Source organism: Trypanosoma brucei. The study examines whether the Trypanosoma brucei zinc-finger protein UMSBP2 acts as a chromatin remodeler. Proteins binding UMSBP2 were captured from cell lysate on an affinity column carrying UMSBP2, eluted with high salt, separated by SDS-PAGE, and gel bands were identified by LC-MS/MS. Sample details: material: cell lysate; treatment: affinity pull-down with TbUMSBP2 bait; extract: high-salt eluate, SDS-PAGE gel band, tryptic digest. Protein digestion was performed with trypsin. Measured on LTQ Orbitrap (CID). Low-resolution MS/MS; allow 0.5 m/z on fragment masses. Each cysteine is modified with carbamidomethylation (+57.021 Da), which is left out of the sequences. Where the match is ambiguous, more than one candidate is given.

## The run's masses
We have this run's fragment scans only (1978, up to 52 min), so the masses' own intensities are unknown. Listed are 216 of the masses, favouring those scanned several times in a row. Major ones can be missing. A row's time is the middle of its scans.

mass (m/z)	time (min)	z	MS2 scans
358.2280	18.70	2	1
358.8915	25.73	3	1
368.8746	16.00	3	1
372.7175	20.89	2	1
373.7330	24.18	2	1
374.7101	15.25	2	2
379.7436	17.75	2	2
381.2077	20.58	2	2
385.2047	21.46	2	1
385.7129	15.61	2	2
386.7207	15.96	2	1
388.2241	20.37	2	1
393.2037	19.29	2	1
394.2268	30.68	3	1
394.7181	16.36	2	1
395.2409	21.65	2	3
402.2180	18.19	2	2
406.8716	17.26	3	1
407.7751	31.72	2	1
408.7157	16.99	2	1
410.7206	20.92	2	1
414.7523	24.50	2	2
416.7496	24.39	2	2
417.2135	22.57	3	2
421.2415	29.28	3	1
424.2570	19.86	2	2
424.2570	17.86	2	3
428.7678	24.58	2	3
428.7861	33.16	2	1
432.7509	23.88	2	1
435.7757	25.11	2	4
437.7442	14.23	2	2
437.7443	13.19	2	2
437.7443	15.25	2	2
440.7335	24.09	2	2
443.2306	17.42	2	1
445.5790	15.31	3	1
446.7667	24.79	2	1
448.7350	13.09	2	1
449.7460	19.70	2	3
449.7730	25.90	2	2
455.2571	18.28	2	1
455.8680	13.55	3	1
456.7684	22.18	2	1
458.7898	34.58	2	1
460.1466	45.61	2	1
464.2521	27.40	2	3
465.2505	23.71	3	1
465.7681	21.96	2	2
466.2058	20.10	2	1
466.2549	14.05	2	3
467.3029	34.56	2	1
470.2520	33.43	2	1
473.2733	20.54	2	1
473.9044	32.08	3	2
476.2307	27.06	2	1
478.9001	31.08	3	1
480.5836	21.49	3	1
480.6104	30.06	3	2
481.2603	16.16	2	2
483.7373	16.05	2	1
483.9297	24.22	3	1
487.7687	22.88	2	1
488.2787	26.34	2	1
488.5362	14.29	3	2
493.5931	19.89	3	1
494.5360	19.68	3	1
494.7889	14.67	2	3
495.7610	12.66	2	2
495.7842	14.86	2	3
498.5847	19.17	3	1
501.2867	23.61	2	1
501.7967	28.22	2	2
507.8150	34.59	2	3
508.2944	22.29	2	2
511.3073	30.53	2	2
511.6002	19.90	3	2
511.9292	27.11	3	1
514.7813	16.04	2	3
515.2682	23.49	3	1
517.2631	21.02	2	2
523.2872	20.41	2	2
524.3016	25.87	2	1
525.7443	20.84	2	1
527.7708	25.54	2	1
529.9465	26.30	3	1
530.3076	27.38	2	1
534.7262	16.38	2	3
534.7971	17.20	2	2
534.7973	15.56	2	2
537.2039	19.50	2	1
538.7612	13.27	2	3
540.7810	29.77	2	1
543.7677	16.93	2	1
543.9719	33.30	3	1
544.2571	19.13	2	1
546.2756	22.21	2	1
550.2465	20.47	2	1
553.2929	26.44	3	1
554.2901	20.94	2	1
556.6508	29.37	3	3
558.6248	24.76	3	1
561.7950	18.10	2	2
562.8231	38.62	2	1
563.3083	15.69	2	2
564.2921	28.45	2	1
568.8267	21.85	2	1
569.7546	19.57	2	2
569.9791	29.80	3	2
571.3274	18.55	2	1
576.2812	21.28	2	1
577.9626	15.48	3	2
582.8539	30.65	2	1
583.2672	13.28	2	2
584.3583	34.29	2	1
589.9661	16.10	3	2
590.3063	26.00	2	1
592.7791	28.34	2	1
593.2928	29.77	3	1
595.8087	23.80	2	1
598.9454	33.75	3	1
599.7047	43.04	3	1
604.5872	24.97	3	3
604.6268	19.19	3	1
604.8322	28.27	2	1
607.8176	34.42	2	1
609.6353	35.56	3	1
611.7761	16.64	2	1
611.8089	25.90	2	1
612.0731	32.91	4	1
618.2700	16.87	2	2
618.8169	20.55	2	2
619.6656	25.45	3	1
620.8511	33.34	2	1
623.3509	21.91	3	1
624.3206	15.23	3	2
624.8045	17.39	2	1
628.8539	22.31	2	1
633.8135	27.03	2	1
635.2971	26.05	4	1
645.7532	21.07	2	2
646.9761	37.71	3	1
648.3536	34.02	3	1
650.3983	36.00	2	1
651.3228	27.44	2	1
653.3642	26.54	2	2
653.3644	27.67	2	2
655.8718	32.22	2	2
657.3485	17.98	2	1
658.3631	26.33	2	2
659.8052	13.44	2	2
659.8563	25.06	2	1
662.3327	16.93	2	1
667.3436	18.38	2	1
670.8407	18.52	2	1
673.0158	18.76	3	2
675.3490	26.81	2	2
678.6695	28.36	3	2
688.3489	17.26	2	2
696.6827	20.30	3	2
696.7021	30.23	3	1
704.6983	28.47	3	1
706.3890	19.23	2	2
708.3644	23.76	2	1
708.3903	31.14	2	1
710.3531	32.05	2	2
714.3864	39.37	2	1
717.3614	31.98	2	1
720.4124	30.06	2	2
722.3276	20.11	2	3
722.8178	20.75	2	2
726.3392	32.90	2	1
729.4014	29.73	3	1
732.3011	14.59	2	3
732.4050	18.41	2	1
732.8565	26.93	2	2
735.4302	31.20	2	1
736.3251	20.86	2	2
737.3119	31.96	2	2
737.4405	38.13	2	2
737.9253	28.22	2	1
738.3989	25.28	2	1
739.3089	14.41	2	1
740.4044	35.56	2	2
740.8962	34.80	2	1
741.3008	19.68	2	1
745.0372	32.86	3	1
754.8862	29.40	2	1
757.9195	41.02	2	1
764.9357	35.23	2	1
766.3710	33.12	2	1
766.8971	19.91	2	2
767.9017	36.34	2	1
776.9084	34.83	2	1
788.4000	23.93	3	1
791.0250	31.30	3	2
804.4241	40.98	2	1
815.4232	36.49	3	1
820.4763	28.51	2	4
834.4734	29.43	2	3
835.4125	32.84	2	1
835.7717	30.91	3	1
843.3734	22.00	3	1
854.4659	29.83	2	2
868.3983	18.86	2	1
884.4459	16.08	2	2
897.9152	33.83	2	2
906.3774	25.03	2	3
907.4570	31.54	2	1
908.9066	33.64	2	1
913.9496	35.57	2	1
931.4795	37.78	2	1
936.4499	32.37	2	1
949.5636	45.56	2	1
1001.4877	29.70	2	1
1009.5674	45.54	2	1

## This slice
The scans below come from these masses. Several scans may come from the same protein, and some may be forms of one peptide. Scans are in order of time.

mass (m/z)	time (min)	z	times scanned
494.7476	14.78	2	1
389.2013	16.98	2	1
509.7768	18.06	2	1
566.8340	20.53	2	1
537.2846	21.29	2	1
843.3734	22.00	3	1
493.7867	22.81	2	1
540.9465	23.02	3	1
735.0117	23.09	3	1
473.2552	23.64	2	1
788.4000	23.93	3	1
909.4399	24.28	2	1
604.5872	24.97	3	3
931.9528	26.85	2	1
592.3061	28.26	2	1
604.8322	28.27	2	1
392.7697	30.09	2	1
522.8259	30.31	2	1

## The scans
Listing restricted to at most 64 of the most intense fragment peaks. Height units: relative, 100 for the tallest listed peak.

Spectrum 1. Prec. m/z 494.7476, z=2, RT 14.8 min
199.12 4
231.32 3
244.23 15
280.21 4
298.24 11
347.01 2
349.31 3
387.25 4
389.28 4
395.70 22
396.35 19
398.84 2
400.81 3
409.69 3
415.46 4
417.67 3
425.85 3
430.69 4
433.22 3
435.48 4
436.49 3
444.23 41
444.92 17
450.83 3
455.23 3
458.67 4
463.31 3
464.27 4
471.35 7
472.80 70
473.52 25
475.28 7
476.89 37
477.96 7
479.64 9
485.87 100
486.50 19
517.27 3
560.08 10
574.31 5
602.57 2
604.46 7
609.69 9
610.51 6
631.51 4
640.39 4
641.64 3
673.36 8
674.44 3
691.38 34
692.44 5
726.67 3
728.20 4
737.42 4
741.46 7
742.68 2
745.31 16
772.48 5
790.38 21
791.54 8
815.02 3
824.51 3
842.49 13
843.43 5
Shortlist: unknown

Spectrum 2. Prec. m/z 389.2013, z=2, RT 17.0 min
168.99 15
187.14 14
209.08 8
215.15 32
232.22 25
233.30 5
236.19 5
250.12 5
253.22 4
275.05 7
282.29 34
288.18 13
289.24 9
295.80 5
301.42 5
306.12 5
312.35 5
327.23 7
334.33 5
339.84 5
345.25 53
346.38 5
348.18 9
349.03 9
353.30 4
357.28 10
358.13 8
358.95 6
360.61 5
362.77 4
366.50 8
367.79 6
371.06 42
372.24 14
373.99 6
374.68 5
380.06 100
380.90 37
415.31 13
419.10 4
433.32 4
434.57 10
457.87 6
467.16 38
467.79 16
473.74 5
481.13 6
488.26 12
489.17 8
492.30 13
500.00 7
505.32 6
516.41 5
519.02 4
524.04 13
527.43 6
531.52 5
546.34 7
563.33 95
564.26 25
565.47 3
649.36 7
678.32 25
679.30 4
Shortlist:
* VDAM(ox)LGR (95%)
Annotated peaks: y2 = 232.22; y3 = 345.25; y4 = 492.30; y5 = 563.33; y5^2 = 282.29; y6 = 678.32; b2 = 215.15; b4 = 433.32; y3-H2O = 327.23; a2 = 187.14; parent-H2O^2 = 380.06; y5 isotope = 564.26; y6 isotope = 679.30

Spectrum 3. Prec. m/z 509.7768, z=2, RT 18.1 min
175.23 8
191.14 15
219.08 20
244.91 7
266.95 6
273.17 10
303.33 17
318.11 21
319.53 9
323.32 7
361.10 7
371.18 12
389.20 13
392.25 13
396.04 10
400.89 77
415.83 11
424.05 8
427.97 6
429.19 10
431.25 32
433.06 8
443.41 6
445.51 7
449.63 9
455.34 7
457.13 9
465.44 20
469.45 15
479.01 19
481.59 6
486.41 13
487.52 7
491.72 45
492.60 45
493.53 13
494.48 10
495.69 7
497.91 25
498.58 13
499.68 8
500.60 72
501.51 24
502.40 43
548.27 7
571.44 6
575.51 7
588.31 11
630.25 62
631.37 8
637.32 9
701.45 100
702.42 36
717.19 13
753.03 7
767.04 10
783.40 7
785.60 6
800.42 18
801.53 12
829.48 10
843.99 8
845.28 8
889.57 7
Shortlist:
* AFVAQAQQR (99%)
Annotated peaks: y1 = 175.23; y2 = 303.33; y3 = 431.25; y4 = 502.40; y5 = 630.25; y6 = 701.45; y7 = 800.42; y7^2 = 400.89; b2 = 219.08; b3 = 318.11; b4 = 389.20; b6 = 588.31; y7-NH3 = 783.40; b4-H2O = 371.18; b6-NH3 = 571.44; a2 = 191.14; parent-H2O^2 = 500.60; y5 isotope = 631.37; y6 isotope = 702.42

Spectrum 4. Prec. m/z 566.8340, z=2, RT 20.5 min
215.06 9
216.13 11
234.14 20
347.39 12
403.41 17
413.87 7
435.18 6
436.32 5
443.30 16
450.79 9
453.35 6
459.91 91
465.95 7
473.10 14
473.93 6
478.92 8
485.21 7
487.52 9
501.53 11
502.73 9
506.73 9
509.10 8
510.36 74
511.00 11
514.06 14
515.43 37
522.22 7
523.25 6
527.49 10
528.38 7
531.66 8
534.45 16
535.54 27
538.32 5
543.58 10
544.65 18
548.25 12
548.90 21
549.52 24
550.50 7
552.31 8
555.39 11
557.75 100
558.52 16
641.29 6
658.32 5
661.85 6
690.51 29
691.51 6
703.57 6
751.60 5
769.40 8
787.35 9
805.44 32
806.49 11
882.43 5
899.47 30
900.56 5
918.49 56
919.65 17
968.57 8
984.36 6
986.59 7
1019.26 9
Shortlist:
* ITLDKSQISK (99%)
Annotated peaks: y2 = 234.14; y6 = 690.51; y7 = 805.44; y7^2 = 403.41; y8 = 918.49; y8^2 = 459.91; y9^2 = 510.36; b2 = 215.06; b4 = 443.30; b6 = 658.32; b8 = 899.47; b9 = 986.59; y2-H2O = 216.13; b6-NH3 = 641.29; b7-NH3 = 769.40; b8-NH3 = 882.43; b9-H2O = 968.57; parent-H2O^2 = 557.75; y6 isotope = 691.51; y7 isotope = 806.49; y8 isotope = 919.65

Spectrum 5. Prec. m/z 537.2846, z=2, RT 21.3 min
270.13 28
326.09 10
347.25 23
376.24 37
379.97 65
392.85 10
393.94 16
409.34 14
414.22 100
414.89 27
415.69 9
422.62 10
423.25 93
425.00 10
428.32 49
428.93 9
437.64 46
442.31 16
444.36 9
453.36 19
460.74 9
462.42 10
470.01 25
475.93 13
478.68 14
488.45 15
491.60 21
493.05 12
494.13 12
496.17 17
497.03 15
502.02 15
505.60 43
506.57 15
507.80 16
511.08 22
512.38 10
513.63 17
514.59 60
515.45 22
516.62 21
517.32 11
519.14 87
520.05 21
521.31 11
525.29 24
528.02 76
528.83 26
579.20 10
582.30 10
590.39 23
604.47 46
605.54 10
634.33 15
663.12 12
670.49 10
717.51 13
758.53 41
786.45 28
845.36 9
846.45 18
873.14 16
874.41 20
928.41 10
Shortlist:
* LNELAADATR (95%)
Annotated peaks: y3 = 347.25; y4 = 462.42; y6 = 604.47; y7 = 717.51; y8 = 846.45; b4-NH3 = 453.36; a4 = 442.31; parent-H2O^2 = 528.02; y6 isotope = 605.54

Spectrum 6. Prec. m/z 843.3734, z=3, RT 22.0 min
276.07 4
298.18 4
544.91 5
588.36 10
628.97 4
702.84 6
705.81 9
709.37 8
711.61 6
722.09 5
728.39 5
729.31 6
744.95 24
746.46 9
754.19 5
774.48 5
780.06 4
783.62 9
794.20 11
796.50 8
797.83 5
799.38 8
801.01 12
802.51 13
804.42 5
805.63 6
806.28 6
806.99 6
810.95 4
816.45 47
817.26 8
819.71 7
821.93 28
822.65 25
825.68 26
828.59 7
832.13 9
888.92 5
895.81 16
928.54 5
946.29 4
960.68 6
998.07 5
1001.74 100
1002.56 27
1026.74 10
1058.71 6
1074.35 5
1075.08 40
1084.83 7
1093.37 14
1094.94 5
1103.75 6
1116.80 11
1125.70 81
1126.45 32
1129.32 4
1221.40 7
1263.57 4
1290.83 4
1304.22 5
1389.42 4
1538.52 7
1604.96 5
Shortlist:
* M(ox)MTM(ox)PDADGAADSNKGSLDTGSVPK (50%)
* MM(ox)TM(ox)PDADGAADSNKGSLDTGSVPK (40%)
Annotated peaks (first sequence): y6 = 588.36; y8 = 816.45; y10 = 960.68; y11^2 = 544.91; y14^2 = 702.84; y17^2 = 802.51; y19^2 = 895.81; y21^2 = 1001.74; y22^2 = 1075.08; y23^2 = 1125.70; b22^2 = 1093.37; y8-NH3 = 799.38; y23-H2O^2 = 1116.80; y23-H2O^3 = 744.95; b12-H2O = 1221.40; b16-H2O^2 = 804.42; y8 isotope = 817.26

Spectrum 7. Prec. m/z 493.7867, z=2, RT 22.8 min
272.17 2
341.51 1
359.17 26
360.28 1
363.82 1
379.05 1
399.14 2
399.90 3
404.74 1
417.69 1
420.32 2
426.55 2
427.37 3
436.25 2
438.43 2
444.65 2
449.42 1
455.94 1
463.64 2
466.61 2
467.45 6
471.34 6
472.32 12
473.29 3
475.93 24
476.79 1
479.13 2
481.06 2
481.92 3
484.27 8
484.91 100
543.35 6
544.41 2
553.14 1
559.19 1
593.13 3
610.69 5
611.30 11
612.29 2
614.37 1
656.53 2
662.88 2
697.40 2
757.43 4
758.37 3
Shortlist:
* QTTLAISPR (99%)
Annotated peaks: y2 = 272.17; y3 = 359.17; y4 = 472.32; y5 = 543.35; y6 = 656.53; y7 = 757.43; b4-NH3 = 427.37; b6-NH3 = 611.30; parent-H2O^2 = 484.91; y3 isotope = 360.28; y4 isotope = 473.29; y5 isotope = 544.41; b6-NH3 isotope = 612.29

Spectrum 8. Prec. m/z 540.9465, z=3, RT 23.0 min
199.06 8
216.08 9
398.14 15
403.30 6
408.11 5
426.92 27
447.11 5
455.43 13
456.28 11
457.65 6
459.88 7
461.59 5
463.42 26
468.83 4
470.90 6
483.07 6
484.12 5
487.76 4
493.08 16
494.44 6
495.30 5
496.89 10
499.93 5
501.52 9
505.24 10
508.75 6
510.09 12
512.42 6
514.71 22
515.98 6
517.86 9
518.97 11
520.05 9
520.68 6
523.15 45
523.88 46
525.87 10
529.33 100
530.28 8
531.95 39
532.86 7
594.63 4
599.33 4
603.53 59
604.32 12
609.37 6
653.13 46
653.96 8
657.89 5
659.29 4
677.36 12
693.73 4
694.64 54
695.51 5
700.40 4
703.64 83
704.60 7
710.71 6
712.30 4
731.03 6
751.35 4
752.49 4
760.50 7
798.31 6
Shortlist:
* TNTVESALKGDTATGR (98%)
Annotated peaks: y5 = 505.24; y7 = 677.36; y8^2 = 403.30; y9^2 = 459.88; y12^2 = 603.53; y13^2 = 653.13; y14^2 = 703.64; y15^2 = 760.50; b2 = 216.08; b10^2 = 501.52; b12^2 = 609.37; y7-H2O = 659.29; b2-NH3 = 199.06; b4-H2O = 398.14

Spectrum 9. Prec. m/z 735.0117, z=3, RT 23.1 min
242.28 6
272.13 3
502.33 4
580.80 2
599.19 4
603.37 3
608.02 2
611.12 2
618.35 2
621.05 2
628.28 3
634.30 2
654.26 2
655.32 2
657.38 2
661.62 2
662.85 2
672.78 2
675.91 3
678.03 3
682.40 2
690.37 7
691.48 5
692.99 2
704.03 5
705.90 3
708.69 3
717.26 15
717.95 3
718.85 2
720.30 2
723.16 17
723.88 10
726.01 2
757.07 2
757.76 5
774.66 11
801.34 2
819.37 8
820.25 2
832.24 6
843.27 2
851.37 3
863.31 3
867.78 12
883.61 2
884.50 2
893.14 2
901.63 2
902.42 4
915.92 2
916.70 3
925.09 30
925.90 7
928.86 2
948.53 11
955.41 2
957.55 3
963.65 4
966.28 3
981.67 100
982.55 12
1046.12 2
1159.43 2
Shortlist:
* LQIDADARNEEEESTTEPR (99%)
Annotated peaks: y2 = 272.13; y4 = 502.33; y5 = 603.37; y6 = 690.37; y7 = 819.37; y8 = 948.53; y13^2 = 774.66; y15^2 = 867.78; y16^2 = 925.09; y17^2 = 981.67; b2 = 242.28; b8 = 883.61; b12^2 = 692.99; b15^2 = 851.37; y7 isotope = 820.25

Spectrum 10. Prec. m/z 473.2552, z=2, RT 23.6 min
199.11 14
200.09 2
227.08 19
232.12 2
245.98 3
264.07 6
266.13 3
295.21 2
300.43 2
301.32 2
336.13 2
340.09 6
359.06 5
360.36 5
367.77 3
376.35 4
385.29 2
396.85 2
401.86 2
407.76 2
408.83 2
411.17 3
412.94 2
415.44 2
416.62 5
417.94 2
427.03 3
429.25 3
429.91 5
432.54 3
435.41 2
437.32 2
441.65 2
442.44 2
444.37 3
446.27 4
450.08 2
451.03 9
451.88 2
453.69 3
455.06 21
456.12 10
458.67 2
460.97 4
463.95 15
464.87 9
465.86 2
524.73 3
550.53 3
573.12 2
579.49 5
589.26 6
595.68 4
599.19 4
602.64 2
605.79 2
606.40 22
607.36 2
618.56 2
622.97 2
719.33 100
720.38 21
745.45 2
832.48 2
Shortlist:
* LLLDDNSR (80%)
* another sequence or form (20%)
Annotated peaks: y3 = 376.35; y5 = 606.40; y6 = 719.33; y7 = 832.48; b2 = 227.08; b3 = 340.09; b4 = 455.06; y5-NH3 = 589.26; a2 = 199.11; parent-H2O^2 = 463.95; y5 isotope = 607.36; y6 isotope = 720.38

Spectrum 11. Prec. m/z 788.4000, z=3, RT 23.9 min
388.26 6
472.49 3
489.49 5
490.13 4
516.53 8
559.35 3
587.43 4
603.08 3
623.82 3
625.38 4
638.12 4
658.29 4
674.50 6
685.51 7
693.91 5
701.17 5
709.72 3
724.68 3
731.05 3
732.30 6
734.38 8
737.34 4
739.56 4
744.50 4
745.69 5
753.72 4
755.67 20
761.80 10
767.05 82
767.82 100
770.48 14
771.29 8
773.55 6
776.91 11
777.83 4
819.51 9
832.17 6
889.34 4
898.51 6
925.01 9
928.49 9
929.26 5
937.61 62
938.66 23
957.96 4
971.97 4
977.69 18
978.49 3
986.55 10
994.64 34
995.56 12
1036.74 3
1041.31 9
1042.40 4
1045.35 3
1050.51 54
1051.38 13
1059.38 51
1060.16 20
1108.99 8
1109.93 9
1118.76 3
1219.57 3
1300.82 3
Shortlist:
* VM(ox)ENPNVTKDELSASTDKLQK (99%)
Annotated peaks: y3 = 388.26; y4 = 516.53; y7 = 819.51; y9 = 977.69; y9^2 = 489.49; y15^2 = 832.17; y16^2 = 889.34; y17^2 = 937.61; y18^2 = 994.64; y19^2 = 1059.38; y20^3 = 755.67; b5 = 587.43; b12^2 = 693.91; b19^2 = 1045.35; b20^2 = 1108.99; y19-H2O^2 or y19-NH3^2 = 1050.51

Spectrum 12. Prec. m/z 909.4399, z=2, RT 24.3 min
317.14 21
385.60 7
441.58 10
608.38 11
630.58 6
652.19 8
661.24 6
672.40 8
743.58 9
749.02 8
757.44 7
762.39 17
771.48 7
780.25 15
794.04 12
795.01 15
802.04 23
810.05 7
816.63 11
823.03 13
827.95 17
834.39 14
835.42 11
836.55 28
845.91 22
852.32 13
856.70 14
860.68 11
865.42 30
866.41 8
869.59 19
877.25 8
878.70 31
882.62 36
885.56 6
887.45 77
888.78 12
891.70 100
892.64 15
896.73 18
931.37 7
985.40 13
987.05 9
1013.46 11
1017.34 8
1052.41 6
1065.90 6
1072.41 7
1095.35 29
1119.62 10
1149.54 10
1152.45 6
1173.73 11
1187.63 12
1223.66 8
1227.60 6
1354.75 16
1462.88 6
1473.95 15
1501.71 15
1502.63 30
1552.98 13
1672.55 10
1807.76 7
Shortlist:
* SQTFSTAADNQTQVGIK with a sodium ion in place of a proton (+21.982 Da); the site is not settled (90%)
Annotated peaks: y8 = 887.45; y10 = 1095.35; y13 = 1354.75; y15^2 = 802.04; b6 = 652.19; b9 = 931.37; y8-H2O = 869.59; y11-NH3 = 1149.54; a10 = 1017.34; b3 or y3 = 317.14; y14 or b14 = 1501.71

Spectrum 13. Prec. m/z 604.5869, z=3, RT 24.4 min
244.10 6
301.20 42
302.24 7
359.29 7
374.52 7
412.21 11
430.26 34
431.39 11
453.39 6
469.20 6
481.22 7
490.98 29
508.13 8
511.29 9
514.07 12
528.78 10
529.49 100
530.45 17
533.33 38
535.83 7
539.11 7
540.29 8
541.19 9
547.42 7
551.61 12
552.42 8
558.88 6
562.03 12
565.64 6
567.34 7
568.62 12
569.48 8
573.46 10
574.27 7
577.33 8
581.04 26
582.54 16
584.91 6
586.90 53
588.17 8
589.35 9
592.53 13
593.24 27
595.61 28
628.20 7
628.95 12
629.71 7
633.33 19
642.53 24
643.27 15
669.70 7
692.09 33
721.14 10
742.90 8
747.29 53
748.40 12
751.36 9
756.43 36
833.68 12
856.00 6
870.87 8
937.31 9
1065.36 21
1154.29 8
Shortlist: not identified

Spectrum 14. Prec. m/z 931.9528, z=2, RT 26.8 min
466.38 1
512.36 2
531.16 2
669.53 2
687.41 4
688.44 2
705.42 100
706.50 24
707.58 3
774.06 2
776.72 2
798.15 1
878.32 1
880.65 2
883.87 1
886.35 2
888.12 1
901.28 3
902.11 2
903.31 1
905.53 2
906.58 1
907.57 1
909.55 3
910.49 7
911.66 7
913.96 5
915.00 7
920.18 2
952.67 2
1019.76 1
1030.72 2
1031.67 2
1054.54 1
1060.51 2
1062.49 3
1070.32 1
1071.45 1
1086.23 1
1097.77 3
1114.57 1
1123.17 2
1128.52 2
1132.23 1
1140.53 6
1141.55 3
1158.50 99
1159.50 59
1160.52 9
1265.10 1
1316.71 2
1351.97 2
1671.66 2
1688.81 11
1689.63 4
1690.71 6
Shortlist: no confident match

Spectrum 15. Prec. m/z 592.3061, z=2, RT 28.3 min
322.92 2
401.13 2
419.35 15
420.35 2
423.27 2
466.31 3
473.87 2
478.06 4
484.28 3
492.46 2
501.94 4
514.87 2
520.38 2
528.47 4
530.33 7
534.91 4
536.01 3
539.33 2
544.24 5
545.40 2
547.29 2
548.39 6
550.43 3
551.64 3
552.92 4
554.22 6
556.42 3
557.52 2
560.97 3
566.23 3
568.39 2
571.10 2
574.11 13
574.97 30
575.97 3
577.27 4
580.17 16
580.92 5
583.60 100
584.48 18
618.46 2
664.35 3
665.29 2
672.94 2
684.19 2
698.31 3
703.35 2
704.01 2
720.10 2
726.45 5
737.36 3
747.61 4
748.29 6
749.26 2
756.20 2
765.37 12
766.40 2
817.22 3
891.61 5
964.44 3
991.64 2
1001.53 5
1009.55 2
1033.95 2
Shortlist:
* QFFGREPFR (99%)
Annotated peaks: y3 = 419.35; y4 = 548.39; b6 = 765.37; b8 = 1009.55; y4-H2O = 530.33; y7-NH3 = 891.61; b5-H2O = 618.46; b8-H2O = 991.64; parent-H2O^2 = 583.60; y3 isotope = 420.35; b6 isotope = 766.40

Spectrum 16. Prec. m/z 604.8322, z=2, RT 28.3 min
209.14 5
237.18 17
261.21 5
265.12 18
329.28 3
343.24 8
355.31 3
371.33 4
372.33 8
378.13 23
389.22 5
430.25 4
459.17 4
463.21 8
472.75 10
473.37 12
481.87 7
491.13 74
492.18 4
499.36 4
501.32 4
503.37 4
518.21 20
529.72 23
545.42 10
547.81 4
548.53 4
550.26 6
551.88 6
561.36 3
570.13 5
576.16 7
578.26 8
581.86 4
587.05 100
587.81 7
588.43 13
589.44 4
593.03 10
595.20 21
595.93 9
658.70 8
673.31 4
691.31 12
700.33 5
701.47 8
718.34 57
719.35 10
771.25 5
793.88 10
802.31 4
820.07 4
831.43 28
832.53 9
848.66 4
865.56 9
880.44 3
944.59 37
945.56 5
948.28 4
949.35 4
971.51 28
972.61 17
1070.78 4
Shortlist:
* TYLILSEQNK (90%)
Annotated peaks: y2 = 261.21; y3 = 389.22; y4 = 518.21; y6 = 718.34; y7 = 831.43; y8 = 944.59; y8^2 = 472.75; b2 = 265.12; b3 = 378.13; b4 = 491.13; b6 = 691.31; y6-H2O = 700.33; y9-H2O^2 = 545.42; b6-H2O = 673.31; b7-H2O = 802.31; a2 = 237.18; a4 = 463.21; parent-H2O^2 = 595.93; b4 isotope = 492.18; y6 isotope = 719.35; y7 isotope = 832.53; y8 isotope = 945.56

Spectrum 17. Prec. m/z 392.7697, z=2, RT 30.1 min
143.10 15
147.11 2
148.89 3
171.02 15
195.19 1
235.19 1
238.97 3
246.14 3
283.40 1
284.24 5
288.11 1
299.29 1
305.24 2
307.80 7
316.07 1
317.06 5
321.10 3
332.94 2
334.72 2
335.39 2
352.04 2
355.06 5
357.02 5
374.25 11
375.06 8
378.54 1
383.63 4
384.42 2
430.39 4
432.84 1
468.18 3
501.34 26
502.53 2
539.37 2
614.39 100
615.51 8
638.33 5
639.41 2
Shortlist:
* GIIALAVK (99%)
Annotated peaks: y2 = 246.14; y3 = 317.06; y4 = 430.39; y5 = 501.34; y6 = 614.39; y6^2 = 307.80; b2 = 171.02; b3 = 284.24; b4 = 355.06; b5 = 468.18; b6 = 539.37; b7 = 638.33; a2 = 143.10; y5 isotope = 502.53; y6 isotope = 615.51; b7 isotope = 639.41

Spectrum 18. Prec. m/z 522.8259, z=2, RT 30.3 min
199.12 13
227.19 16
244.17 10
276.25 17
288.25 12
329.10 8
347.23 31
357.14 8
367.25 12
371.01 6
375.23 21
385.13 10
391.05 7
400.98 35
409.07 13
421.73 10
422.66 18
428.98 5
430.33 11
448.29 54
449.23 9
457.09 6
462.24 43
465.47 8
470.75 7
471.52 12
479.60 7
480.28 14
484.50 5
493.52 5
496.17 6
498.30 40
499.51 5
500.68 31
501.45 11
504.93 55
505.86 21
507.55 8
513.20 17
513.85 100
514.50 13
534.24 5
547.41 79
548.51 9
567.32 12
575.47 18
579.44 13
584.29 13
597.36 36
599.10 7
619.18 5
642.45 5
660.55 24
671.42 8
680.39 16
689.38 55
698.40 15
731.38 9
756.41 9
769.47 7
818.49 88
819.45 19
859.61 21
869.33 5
Shortlist:
* LLSALVTATR (99%)
Annotated peaks: y2 = 276.25; y3 = 347.23; y4 = 448.29; y5 = 547.41; y6 = 660.55; y7 = 731.38; y8 = 818.49; b2 = 227.19; b4 = 385.13; b5 = 498.30; b6 = 597.36; b7 = 698.40; b8 = 769.47; y3-H2O = 329.10; y4-H2O = 430.33; y6-H2O = 642.45; b4-H2O = 367.25; b5-H2O = 480.28; b6-H2O = 579.44; b7-H2O = 680.39; a2 = 199.12; parent-H2O^2 = 513.85; y4 isotope = 449.23; y5 isotope = 548.51; y8 isotope = 819.45

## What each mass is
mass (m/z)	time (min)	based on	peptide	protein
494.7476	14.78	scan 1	unknown	-
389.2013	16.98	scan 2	VDAM(ox)LGR	Tb08.30K1.530
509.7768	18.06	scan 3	AFVAQAQQR	Tb07.15M23.210
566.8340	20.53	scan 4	ITLDKSQISK	Tb08.30K1.530
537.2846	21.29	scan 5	LNELAADATR	Tb07.15M23.210
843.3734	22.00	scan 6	M(ox)MTM(ox)PDADGAADSNKGSLDTGSVPK (site uncertain)	Tb08.30K1.530
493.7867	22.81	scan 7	QTTLAISPR	Tb08.30K1.530
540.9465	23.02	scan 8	TNTVESALKGDTATGR	Tb07.15M23.210
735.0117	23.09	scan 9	LQIDADARNEEEESTTEPR	Tb08.30K1.530
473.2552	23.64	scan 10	LLLDDNSR (uncertain)	Serine/threonine-protein phosphatase 4 regulatory subunit 1 (Q388Q3), if the peptide is right
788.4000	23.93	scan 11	VM(ox)ENPNVTKDELSASTDKLQK	Tb06.4F7.750
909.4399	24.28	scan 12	SQTFSTAADNQTQVGIK, carrying a sodium ion in place of a proton (+21.982 Da) at an undetermined site	Tb06.4F7.750
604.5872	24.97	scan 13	unknown	-
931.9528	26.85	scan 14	unknown	-
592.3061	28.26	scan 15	QFFGREPFR	Tb06.4F7.750
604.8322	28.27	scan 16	TYLILSEQNK	Ribonuclease, putative (Q38D76)
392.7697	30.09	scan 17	GIIALAVK	Tb08.30K1.530
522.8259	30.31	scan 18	LLSALVTATR	Ribonuclease, putative (Q38D76)

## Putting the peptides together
- Scans 2, 4, 6, 7, 9 and 17: 6 peptides of Paraflagellar rod component (Tb08.30K1.530, Q57TU7). These scans cover residues 7-13, 337-363, 476-484 and 563-597 of its 607 residues.
- Scans 3, 5 and 8: 3 peptides of Methyltransferase (Tb07.15M23.210, Q57Y67). These scans cover residues 281-289, 303-318 and 496-505 of its 540 residues.
- Scans 11, 12 and 15: 3 peptides of Heat shock 70 kDa protein, mitochondrial, putative (Tb06.4F7.750, Q585X3). These scans cover residues 375-383, 443-459 and 594-614 of its 657 residues.
- Scans 16 and 18: 2 peptides of Ribonuclease, putative (Tb09.211.4350, Q38D76). These scans cover residues 366-375 and 444-453 of its 623 residues.